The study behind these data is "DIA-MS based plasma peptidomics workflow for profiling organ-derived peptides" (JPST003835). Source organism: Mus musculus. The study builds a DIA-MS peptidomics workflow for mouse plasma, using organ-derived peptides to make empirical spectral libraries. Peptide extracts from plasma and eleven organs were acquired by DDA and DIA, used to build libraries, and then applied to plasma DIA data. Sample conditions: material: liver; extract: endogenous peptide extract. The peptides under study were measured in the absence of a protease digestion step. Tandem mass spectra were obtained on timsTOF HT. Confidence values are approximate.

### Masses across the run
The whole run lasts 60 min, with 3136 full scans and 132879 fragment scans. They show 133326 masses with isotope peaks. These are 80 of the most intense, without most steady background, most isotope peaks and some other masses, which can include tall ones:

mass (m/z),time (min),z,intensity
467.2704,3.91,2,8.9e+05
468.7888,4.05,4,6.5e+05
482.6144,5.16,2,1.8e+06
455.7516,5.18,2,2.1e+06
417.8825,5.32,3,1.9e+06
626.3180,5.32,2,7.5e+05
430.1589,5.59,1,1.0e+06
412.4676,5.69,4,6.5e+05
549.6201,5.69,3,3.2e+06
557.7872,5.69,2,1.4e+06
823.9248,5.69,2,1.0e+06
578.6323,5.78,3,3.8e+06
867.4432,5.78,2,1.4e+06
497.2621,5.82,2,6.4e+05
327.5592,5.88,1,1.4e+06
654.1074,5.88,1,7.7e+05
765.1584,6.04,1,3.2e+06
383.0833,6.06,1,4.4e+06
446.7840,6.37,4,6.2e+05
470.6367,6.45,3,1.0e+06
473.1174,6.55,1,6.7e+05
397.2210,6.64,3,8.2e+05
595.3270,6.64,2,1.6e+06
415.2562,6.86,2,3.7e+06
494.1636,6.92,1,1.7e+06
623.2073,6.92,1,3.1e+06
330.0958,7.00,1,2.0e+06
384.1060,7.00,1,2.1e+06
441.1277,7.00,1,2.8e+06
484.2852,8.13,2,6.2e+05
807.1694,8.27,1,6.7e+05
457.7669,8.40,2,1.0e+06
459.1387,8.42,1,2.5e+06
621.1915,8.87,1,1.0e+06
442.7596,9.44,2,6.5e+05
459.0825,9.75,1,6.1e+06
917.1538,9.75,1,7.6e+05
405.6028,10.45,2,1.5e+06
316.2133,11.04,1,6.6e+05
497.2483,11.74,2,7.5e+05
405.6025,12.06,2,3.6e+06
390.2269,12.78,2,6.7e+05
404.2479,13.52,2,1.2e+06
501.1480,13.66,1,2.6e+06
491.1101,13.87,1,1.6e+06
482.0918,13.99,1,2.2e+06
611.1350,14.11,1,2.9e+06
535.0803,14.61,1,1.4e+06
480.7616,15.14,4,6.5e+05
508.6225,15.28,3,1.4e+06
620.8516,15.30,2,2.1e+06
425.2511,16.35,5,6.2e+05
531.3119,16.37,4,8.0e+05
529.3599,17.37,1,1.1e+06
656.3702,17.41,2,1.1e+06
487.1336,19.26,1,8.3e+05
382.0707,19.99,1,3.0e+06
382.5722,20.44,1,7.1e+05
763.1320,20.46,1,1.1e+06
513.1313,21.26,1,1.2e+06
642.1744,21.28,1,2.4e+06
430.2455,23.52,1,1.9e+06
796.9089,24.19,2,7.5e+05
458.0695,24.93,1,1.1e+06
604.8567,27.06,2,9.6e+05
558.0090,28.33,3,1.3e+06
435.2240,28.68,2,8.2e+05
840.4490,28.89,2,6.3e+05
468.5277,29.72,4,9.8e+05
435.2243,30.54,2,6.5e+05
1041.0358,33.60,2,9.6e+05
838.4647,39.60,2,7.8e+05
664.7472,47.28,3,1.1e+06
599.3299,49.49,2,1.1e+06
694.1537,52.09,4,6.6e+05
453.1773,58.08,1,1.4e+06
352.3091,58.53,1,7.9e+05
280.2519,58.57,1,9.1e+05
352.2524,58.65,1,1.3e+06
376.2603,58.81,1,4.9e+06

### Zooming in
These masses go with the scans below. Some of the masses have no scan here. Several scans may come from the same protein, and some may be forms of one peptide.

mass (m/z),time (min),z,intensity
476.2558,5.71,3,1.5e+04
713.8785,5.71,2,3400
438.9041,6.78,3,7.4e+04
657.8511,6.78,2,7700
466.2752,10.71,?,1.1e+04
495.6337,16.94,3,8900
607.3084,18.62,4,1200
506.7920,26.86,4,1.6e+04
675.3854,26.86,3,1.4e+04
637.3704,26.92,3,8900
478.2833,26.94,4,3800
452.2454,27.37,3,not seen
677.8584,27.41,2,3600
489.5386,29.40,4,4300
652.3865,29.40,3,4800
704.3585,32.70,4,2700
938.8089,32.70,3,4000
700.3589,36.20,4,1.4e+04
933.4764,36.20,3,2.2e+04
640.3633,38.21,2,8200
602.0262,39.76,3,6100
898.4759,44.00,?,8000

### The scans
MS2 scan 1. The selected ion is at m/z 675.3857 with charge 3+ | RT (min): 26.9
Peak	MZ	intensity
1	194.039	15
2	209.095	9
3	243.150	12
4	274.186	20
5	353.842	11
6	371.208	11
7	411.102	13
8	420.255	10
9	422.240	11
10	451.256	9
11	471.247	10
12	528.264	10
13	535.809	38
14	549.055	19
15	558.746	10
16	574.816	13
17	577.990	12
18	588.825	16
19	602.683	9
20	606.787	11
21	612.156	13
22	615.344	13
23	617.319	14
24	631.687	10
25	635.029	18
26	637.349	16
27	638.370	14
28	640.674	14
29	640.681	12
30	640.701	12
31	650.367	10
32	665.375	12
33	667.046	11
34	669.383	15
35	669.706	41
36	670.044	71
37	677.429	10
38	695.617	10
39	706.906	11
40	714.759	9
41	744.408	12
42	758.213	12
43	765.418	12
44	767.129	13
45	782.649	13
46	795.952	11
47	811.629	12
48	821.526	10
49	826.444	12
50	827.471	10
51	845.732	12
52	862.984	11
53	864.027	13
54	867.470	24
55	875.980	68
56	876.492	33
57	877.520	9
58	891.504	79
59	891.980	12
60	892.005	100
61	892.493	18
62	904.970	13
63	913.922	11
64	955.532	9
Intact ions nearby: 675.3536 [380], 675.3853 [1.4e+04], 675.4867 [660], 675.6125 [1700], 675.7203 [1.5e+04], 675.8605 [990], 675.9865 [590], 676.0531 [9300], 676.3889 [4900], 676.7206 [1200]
Candidates:
1) NKGAKNILDVARQLNDVR | 0.90
Assigned peaks: y2 (274.186), b4 (371.208), b8++ (420.255), y9++ (535.809), p-H2O+++ (669.383), p-NH3+++ (669.706), p-NH3+++ isotope (670.044), y6 (744.408), y14++ (827.471), y15++ (862.984), b16-NH3++ (867.470), b16++ (875.980), y16++ (891.504), y16++ isotope (892.005), y17++ (955.532)

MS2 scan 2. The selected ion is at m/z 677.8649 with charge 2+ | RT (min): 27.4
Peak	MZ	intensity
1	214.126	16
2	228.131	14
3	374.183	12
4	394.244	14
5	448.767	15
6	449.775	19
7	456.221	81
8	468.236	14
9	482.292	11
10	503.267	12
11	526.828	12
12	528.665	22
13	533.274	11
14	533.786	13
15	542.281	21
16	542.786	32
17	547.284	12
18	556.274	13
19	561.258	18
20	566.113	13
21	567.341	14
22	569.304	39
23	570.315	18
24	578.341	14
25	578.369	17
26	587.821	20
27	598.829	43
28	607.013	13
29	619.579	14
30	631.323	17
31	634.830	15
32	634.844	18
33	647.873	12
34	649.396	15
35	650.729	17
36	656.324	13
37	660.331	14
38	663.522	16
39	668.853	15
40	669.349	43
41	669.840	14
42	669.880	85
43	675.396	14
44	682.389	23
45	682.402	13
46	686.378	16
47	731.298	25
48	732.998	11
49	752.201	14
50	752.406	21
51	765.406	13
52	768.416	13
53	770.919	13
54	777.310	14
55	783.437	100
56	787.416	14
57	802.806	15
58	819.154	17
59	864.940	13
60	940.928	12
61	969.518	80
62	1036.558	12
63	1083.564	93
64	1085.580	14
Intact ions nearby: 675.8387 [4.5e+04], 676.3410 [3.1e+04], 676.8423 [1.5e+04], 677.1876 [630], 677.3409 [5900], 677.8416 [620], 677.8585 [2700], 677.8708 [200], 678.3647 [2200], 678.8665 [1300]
Candidates:
1) SAINWTLIHGDK | 0.99
Assigned peaks: y4 (456.221), y9-H2O++ (533.274), y9++ (542.281), y5 (569.304), y10++ (598.829), p-H2O++ (668.853), p-NH3++ (669.349), y6 (682.389), y7 (783.437), y8 (969.518), b9 (1036.558), y9 (1083.564)

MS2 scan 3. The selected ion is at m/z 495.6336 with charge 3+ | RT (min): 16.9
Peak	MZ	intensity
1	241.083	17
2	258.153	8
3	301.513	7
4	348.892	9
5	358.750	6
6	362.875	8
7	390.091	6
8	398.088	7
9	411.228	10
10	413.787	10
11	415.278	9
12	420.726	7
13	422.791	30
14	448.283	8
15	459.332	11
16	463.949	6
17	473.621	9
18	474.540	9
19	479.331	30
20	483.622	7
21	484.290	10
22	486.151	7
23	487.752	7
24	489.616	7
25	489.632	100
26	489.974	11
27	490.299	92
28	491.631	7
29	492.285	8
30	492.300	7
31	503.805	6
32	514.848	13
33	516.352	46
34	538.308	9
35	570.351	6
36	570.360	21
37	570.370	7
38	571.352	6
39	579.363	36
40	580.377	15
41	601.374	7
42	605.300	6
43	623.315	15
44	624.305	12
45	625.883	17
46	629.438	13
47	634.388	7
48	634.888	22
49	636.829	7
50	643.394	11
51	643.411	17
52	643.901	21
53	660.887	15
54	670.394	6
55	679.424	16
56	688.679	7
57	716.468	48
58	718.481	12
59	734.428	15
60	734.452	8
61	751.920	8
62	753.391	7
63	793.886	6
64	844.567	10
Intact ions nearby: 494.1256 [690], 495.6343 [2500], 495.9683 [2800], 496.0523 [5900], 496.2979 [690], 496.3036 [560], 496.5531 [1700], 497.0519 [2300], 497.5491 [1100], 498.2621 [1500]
Candidates:
1) QAQEALKSLGALKK | 0.99
Assigned peaks: y8-H2O++ (413.787), y8++ (422.791), y4 (459.332), y9++ (479.331), p-H2O+++ (489.632), y10++ (514.848), y5 (516.352), y11-H2O++ (570.360), y11++ (579.363), b6-H2O (623.315), b6-NH3 (624.305), y6 (629.438), y12-H2O++ (634.388), y12-NH3++ (634.888), y12++ (643.394), b13-H2O++ (660.887), y13-NH3++ (670.394), y7 (716.468), y8 (844.567)

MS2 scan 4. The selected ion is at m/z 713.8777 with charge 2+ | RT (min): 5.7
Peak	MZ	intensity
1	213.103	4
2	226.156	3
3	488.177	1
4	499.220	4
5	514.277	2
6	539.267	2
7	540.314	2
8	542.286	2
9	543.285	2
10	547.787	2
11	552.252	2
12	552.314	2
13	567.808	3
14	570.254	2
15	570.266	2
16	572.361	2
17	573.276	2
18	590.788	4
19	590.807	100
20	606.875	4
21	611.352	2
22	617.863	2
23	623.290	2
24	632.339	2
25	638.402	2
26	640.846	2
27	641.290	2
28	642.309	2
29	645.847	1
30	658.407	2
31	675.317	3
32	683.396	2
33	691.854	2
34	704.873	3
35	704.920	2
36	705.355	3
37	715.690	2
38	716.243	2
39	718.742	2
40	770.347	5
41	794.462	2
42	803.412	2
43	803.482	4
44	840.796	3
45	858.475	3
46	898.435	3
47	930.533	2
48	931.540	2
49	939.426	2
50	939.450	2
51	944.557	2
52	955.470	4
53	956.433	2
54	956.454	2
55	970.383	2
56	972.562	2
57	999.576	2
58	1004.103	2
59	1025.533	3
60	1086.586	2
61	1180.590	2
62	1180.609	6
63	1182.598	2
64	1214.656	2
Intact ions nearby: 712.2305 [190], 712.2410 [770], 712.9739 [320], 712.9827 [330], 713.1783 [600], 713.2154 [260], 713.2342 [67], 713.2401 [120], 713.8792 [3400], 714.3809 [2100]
Candidates:
1) FVPKGKEAAASQGH | 0.99
Assigned peaks: internal PK (226.156), y5 (499.220), internal PKGKE (540.314), y11++ (542.286), y6-H2O (552.252), y6 (570.266), y12++ (590.807), internal PKGKEA (611.352), y7-H2O (623.290), y7 (641.290), p-H2O++ (704.873), p-NH3++ (705.355), y8 (770.347), y9 (898.435), y10 (955.470), b10 (999.576), b11 (1086.586), y12 (1180.609), b12 (1214.656)

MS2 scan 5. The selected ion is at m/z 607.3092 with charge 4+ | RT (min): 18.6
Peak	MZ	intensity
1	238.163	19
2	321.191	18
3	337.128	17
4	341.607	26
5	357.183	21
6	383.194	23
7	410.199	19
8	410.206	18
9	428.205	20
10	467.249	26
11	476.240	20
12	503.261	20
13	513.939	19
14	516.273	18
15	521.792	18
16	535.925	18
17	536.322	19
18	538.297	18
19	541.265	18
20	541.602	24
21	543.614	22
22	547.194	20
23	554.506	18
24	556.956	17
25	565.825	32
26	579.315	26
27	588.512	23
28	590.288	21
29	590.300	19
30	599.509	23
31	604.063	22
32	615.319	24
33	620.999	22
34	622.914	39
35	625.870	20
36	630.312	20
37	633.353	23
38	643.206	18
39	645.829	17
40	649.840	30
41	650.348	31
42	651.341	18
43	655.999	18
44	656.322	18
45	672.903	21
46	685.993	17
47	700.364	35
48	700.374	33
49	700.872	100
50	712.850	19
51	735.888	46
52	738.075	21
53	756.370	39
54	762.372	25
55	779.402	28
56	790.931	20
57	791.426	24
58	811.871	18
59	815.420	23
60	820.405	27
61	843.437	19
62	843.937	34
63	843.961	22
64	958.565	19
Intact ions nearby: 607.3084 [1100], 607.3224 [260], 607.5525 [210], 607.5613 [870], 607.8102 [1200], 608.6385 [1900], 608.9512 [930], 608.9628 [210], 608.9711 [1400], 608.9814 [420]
Candidates:
1) AGEGLGQQGASATAAPETREHLFK | 0.90
Assigned peaks: b5-H2O (410.206), y12+++ (467.249), y15+++ (543.614), y11++ (649.840), y12++ (700.374), y13++ (735.888), y14++ (779.402), y16++ (843.437), y16++ isotope (843.937)

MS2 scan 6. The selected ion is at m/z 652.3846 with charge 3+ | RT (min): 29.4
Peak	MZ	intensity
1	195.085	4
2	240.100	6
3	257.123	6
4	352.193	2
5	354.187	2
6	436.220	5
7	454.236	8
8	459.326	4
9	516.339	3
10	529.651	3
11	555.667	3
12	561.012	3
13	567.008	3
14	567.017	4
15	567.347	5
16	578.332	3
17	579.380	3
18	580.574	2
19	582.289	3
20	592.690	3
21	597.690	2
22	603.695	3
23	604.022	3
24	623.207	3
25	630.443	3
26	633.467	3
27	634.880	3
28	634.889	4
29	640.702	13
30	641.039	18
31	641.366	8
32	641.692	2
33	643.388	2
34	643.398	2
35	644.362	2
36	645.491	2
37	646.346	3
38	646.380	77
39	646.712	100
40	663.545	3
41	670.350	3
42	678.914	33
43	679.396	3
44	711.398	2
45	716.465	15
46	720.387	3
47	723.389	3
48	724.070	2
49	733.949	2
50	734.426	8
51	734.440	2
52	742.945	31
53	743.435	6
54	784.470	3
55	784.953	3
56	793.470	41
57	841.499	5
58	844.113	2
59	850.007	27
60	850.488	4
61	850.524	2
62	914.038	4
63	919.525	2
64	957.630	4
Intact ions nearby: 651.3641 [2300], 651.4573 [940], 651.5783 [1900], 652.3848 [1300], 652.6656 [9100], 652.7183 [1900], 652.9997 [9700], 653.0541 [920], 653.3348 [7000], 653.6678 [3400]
Against scan 3, the neutral mass is about 470.25 Da heavier. Recurring here: scan 3's y4, y7 and y12++.
Candidates:
1) QQLTQAQEALKSLGALKK | 0.99
Assigned peaks: b2-NH3 (240.100), b2 (257.123), b3-H2O (352.193), b4-NH3 (454.236), y4 (459.326), y16+++ (567.008), y16+++ isotope (567.347), b5-NH3 (582.289), y12-NH3++ (634.880), y12++ (643.398), p-H2O+++ (646.380), p-NH3+++ (646.712), b6 (670.350), y13++ (678.914), b13-H2O++ (711.398), y7 (716.465), b13++ (720.387), y14-H2O++ (733.949), y14-NH3++ (734.426), y14++ (742.945), y15-H2O++ (784.470), y15-NH3++ (784.953), y15++ (793.470), y16-NH3++ (841.499), y16++ (850.007), y17++ (914.038), y9 (957.630)

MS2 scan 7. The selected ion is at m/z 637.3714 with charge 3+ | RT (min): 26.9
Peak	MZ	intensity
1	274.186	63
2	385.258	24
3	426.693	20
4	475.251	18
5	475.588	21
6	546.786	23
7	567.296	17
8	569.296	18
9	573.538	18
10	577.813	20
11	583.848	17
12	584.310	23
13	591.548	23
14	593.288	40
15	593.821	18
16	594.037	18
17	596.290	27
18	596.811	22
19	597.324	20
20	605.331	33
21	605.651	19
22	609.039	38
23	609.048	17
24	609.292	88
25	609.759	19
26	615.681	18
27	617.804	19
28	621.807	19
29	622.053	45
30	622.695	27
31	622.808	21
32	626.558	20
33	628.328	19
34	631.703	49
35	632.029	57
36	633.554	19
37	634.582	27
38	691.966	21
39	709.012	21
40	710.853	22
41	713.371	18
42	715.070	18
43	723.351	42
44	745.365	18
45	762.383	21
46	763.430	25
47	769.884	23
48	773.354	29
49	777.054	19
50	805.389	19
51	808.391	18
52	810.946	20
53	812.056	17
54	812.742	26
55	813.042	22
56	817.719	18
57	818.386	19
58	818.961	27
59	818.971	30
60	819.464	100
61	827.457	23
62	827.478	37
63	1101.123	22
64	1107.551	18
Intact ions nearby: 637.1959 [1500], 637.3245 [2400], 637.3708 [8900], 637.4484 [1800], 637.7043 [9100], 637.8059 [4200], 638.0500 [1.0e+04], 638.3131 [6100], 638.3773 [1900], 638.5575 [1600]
Against scan 1, the neutral mass is about 114.04 Da lighter. Recurring here: that scan's y2 and y14++. Moved by the same mass, divided by the ion's charge: scan 1's b16++ to 818.961 (b15++ here).
Candidates:
1) KGAKNILDVARQLNDVR | 0.90
Assigned peaks: y2 (274.186), b4 (385.258), b11++ (583.848), y10-H2O++ (584.310), p-NH3+++ (631.703), y13++ (763.430), b15++ (818.961), y14++ (827.478)

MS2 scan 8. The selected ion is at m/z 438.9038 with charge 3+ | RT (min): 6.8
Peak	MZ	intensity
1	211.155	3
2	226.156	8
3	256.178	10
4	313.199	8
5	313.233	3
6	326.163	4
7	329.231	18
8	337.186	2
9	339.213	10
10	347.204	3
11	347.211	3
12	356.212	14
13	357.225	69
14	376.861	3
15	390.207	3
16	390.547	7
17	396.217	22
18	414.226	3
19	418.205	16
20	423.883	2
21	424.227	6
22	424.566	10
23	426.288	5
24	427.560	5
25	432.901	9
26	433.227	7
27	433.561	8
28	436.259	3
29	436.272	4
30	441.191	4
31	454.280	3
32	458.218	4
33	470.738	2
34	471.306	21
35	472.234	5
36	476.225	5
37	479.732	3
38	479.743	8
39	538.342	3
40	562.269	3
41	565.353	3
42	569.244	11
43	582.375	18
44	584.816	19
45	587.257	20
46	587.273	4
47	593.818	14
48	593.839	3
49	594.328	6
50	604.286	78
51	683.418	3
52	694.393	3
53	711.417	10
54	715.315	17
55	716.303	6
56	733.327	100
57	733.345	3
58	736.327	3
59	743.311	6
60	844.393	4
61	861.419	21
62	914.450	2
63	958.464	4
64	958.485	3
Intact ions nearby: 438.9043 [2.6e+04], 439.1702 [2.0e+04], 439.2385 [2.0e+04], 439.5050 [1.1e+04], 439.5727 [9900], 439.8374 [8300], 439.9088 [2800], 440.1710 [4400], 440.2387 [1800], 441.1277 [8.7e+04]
Candidates:
1) RVTPKEWRDQ | 0.99
Assigned peaks: internal PK (226.156), b2 (256.178), a3 (329.231), b3-H2O (339.213), b6-H2O++ (347.204), b6++ (356.212), b3 (357.225), y3 (418.205), p-H2O+++ (432.901), p-NH3+++ (433.227), p-NH3+++ isotope (433.561), b4-H2O (436.272), b4 (454.280), internal WRD (458.218), y7-H2O++ (470.738), internal EWR (472.234), y7++ (479.743), b5-NH3 (565.353), b5 (582.375), b9++ (584.816), y4-NH3 (587.257), y4 (604.286), a6 (683.418), b6-NH3 (694.393), b6 (711.417), y5-H2O (715.315), y5-NH3 (716.303), y5 (733.327), y6-NH3 (844.393), y6 (861.419)

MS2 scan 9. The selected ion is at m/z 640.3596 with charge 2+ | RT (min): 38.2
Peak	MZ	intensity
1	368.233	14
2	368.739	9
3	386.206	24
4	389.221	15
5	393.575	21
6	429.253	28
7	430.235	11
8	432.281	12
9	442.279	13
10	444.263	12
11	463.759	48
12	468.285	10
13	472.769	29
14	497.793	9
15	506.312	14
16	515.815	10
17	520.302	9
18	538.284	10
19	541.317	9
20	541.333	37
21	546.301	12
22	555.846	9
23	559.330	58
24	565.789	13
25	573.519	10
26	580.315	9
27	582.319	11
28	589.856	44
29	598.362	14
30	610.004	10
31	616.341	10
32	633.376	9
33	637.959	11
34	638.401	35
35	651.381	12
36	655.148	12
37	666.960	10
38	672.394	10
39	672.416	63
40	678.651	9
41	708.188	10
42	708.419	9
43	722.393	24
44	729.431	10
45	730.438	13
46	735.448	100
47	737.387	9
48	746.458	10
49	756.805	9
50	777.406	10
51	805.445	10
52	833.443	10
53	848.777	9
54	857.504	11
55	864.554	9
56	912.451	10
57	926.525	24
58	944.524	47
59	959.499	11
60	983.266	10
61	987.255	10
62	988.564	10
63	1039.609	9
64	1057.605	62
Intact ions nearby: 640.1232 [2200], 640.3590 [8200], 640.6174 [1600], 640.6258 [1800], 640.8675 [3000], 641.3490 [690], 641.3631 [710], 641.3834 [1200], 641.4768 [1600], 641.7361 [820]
Candidates:
1) M[Oxidation]KIAVIGQSLFG | 0.99
Assigned peaks: internal IGQS (386.206), b3 (389.221), b8++ (429.253), b9-H2O++ (463.759), b9++ (472.769), b10-H2O++ (520.302), b5-H2O (541.317), b5 (559.330), b6 (672.416), b7 (729.431), b8 (857.504), b9-H2O (926.525), b9 (944.524), b10-H2O (1039.609), b10 (1057.605)

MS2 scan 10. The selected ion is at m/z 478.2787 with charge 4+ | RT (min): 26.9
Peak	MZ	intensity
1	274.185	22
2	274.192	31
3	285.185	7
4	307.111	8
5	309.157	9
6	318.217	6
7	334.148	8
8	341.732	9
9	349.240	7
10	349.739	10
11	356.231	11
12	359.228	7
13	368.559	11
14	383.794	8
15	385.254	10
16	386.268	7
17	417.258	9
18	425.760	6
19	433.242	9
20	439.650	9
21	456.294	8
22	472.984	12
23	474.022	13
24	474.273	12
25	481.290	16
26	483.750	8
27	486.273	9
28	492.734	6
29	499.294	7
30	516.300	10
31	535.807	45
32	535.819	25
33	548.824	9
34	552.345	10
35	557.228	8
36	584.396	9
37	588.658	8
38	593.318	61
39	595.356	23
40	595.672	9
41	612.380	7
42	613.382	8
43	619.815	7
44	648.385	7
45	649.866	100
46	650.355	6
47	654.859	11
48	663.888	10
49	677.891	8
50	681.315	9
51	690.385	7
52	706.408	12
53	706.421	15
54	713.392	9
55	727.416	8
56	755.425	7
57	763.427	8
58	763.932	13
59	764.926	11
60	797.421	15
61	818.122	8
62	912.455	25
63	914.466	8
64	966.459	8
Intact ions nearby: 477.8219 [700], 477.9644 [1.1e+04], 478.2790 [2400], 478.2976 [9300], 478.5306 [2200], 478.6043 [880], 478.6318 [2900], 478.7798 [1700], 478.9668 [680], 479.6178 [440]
Same neutral mass as scan 7, in a different charge state and at about the same time. The peaks in common include scan 7's b4, y2 and y13++.
Candidates:
1) KGAKNILDVARQLNDVR | 0.90
Assigned peaks: y2 (274.185), internal KNI (356.231), b4 (385.254), p-NH3++++ (474.022), p-NH3++++ isotope (474.273), b5-H2O (481.290), y8++ (486.273), b5 (499.294), y9++ (535.807), y10++ (593.318), b6-NH3 (595.356), b6 (612.380), y11++ (649.866), y12++ (706.408), y13++ (763.427), y13++ isotope (763.932)

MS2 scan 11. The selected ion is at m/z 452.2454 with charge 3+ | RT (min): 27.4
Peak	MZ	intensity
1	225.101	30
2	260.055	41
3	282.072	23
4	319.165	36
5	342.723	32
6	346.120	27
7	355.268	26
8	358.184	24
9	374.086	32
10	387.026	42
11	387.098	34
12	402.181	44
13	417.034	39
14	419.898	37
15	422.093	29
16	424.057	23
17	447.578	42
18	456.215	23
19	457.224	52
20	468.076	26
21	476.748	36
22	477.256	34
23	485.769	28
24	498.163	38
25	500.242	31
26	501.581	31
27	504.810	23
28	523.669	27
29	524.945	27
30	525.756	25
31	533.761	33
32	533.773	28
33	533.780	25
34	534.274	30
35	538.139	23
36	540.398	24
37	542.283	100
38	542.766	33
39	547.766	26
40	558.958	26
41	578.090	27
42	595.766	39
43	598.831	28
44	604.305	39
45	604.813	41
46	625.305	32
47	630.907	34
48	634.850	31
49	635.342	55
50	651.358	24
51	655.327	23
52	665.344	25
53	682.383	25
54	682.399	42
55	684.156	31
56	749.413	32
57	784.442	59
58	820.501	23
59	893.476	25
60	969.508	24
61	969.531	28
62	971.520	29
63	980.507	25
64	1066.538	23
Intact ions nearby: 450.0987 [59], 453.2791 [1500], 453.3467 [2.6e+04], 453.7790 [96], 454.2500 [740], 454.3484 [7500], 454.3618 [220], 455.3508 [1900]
Same neutral mass as scan 2, in a different charge state and at about the same time. Shared peaks include that scan's y4, y6, y8, y9++ and y10++.
Candidates:
1) SAINWTLIHGDK | 0.99
Assigned peaks: y3 (319.165), y4 (456.215), y8-NH3++ (476.748), y9-NH3++ (533.773), y9-NH3++ isotope (534.274), y9++ (542.283), y10++ (598.831), b11++ (604.813), b6-H2O (655.327), y6 (682.383), y8 (969.508), y9-NH3 (1066.538)

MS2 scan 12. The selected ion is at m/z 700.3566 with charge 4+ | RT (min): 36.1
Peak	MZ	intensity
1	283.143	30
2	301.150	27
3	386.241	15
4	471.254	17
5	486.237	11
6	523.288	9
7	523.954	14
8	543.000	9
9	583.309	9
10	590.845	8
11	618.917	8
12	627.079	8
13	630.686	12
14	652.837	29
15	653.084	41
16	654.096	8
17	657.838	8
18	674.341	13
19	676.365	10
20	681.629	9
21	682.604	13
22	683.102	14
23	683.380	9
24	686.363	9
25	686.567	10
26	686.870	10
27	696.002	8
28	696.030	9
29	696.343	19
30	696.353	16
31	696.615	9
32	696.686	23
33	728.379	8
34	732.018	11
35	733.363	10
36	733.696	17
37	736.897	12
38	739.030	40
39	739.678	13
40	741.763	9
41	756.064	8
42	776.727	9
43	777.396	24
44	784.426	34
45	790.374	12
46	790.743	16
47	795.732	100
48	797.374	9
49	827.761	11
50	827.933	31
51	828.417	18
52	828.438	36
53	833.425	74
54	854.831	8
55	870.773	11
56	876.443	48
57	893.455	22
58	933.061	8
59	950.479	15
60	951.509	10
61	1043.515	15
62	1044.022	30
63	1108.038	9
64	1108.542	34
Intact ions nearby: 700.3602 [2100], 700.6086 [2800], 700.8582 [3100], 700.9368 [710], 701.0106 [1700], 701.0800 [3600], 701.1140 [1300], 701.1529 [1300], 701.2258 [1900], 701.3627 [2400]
Candidates:
1) ATQIGIEWNMSPVGRVTPKEWRDQ | 0.90
Assigned peaks: b3-H2O (283.143), b3 (301.150), b5 (471.254), internal GIEW (486.237), y13+++ (523.288), y10++ (657.838), y11++ (686.363), y11++ isotope (686.870), y17+++ (696.002), b7-NH3 (696.353), y18+++ (739.030), y19+++ (776.727), y13++ (784.426), y20+++ (795.732), y14++ (827.933), y14++ isotope (828.438), y21+++ (833.425), y15++ (893.455), y16++ (950.479), y17++ (1043.515), y17++ isotope (1044.022), y18++ (1108.038)

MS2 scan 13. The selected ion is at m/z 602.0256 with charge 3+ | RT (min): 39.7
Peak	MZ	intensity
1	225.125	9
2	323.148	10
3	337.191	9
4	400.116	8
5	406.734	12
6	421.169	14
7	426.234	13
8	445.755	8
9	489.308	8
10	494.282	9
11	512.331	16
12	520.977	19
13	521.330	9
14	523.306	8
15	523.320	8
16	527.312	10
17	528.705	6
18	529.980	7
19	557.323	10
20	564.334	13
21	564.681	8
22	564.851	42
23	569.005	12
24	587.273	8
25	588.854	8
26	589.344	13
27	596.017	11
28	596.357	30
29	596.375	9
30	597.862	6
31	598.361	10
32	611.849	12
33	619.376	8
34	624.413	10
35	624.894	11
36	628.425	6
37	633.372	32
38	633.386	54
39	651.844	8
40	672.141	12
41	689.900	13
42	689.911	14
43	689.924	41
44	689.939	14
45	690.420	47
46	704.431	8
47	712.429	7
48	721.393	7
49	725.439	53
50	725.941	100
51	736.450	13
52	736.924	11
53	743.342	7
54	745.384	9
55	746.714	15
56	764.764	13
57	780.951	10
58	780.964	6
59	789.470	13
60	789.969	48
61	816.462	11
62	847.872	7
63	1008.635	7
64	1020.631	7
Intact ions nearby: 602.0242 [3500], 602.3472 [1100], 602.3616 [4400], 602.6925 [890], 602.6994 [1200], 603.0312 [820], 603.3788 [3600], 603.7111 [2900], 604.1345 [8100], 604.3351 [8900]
Candidates:
1) [Acetyl]-ALQALHSSGVGLRRILA | 0.90
Assigned peaks: b3-H2O (337.191), b4 (426.234), y10-H2O++ (512.331), y10++ (521.330), y11++ (564.851), p-H2O+++ (596.017), p-NH3+++ (596.357), y5 (628.425), y12++ (633.372), y13++ (689.924), y13++ isotope (690.420), y14++ (725.439), y15-NH3++ (780.951), y15++ (789.470)

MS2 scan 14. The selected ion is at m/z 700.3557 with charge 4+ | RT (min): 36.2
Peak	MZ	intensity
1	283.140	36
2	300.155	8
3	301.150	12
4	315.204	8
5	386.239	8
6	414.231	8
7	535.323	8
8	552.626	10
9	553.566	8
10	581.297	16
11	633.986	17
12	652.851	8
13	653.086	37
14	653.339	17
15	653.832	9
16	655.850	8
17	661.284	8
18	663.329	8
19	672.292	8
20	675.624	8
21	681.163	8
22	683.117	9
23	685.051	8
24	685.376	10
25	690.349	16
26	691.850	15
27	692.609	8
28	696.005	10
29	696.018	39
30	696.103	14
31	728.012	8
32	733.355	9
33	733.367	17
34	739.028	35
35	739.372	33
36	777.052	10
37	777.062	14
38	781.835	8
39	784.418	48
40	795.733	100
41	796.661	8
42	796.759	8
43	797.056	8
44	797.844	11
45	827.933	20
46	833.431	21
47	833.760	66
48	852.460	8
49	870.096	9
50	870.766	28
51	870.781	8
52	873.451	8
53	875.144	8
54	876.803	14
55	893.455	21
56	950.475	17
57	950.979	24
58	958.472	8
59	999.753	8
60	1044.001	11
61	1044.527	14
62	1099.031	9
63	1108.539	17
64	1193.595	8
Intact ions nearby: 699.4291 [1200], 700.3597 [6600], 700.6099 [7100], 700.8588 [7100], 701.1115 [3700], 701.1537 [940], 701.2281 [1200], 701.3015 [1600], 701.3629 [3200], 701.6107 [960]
The same precursor as scan 12 and at about the same time. Shared peaks include scan 12's y13++, y14++, y15++, y16++, y17+++, y18+++, y20+++ and y21+++.
Candidates:
1) ATQIGIEWNMSPVGRVTPKEWRDQ | 0.90
Assigned peaks: b3-H2O (283.140), internal GIE (300.155), b3 (301.150), a4 (386.239), b4 (414.231), y16+++ (633.986), y17+++ (696.018), p-NH3++++ (696.103), y18+++ (739.028), y13++ (784.418), y20+++ (795.733), y14++ (827.933), y21+++ (833.431), y15++ (893.455), y16++ (950.475), y16++ isotope (950.979), y7 (958.472), y18-H2O++ (1099.031)

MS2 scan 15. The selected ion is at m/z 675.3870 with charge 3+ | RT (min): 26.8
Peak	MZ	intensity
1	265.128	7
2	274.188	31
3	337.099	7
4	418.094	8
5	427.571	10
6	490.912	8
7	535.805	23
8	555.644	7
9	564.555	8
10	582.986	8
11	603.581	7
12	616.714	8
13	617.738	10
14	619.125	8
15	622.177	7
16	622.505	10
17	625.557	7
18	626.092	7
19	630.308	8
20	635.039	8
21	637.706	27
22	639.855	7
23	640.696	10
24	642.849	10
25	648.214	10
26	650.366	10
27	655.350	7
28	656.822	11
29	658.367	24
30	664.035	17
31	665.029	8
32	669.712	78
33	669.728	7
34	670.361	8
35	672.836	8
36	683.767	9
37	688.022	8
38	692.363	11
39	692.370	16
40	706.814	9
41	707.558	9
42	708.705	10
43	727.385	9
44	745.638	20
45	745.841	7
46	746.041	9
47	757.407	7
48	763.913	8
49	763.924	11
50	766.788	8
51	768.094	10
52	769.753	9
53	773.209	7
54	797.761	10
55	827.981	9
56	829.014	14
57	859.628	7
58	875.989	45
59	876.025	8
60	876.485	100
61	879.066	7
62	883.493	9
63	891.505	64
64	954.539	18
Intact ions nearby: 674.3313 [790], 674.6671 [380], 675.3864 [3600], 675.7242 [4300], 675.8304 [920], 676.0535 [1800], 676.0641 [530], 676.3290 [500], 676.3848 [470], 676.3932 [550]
The same precursor as scan 1 and at about the same time. Shared peaks include scan 1's b16++, y2, y9++ and y16++.
Candidates:
1) NKGAKNILDVARQLNDVR | 0.60
Assigned peaks: y2 (274.188), y9++ (535.805), p-NH3+++ (669.712), b16++ (875.989), y16++ (891.505), b9 (954.539)

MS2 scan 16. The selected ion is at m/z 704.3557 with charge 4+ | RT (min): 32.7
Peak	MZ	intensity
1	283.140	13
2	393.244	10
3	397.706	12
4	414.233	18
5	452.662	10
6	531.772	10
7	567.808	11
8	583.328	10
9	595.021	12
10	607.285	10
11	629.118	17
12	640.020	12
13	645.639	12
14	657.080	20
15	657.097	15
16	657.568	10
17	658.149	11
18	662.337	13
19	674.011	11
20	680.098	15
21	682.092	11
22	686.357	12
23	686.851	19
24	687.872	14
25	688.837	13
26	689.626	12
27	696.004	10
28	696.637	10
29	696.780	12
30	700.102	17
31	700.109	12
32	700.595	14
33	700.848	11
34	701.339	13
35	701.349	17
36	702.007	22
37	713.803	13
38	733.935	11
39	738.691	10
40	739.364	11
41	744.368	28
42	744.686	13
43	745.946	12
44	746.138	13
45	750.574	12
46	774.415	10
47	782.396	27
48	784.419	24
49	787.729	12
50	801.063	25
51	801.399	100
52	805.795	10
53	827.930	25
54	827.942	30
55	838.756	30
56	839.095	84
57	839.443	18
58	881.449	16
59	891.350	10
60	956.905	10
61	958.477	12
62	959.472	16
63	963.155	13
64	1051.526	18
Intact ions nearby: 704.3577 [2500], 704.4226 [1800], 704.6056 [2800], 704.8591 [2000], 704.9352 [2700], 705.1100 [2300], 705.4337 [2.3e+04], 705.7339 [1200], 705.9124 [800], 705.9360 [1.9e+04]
Relative to scan 12, this peptide measures about 16.00 Da heavier. Shared peaks include scan 12's y11++, y13++ and y14++. Moved by the same mass, divided by the ion's charge: scan 12's y17++ to 1051.526, y17+++ to 701.349, y18+++ to 744.368, y20+++ to 801.063, y21+++ to 838.756.
Candidates:
1) ATQIGIEWNM[Oxidation]SPVGRVTPKEWRDQ | 0.90
Assigned peaks: b3-H2O (283.140), b4 (414.233), y11++ (686.357), p-NH3++++ (700.102), y17+++ (701.349), y18+++ (744.368), y13++ (784.419), y20+++ (801.063), y14++ (827.942), y21+++ (838.756), y21+++ isotope (839.095), y22+++ (881.449), y7 (958.477), y17++ (1051.526)

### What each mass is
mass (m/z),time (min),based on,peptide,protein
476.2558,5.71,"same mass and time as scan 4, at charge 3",FVPKGKEAAASQGH,Msrb1
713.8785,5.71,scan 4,FVPKGKEAAASQGH,Msrb1
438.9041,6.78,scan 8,RVTPKEWRDQ,Cox7b
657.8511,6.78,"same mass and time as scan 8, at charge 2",RVTPKEWRDQ,Cox7b
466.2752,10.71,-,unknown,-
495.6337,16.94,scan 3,QAQEALKSLGALKK,Tbl2
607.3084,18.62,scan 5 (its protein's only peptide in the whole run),AGEGLGQQGASATAAPETREHLFK,Rab32 (rests on one peptide)
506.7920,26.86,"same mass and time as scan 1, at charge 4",NKGAKNILDVARQLNDVR,Hmbs
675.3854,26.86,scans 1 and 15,NKGAKNILDVARQLNDVR,Hmbs
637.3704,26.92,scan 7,KGAKNILDVARQLNDVR,Hmbs
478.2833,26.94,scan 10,KGAKNILDVARQLNDVR,Hmbs
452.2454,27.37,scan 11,SAINWTLIHGDK,Aldh1l1
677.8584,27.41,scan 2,SAINWTLIHGDK,Aldh1l1
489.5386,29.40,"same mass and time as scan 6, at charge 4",QQLTQAQEALKSLGALKK,Tbl2
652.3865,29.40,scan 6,QQLTQAQEALKSLGALKK,Tbl2
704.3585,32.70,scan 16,ATQIGIEWNM[Oxidation]SPVGRVTPKEWRDQ,Cox7b
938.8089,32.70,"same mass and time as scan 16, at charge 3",ATQIGIEWNM[Oxidation]SPVGRVTPKEWRDQ,Cox7b
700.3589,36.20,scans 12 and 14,ATQIGIEWNMSPVGRVTPKEWRDQ,Cox7b
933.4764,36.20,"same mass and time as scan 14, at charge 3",ATQIGIEWNMSPVGRVTPKEWRDQ,Cox7b
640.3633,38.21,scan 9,M[Oxidation]KIAVIGQSLFG,Aldh1l1
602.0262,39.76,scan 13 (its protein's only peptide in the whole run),[Acetyl]-ALQALHSSGVGLRRILA,Tamm41 (rests on one peptide)
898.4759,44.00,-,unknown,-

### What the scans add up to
- Scans 1, 7 and 10: 2 peptides of Porphobilinogen deaminase (Hmbs, P22907). These scans cover residues 344-361 of its 361 residues. Scan 15 may belong here too.
- Scans 2, 9 and 11: 2 peptides of Cytosolic 10-formyltetrahydrofolate dehydrogenase (Aldh1l1, Q8R0Y6). These scans cover residues 1-12 and 117-128 of its 902 residues.
- Scans 3 and 6: 2 peptides of Transducin beta-like protein 2 (Tbl2, Q9R099). These scans cover residues 425-442 of its 442 residues.
- Scans 8, 12, 14 and 16: 2 peptides of Cytochrome c oxidase subunit 7B, mitochondrial (Cox7b, P56393). These scans cover residues 57-80 of its 80 residues.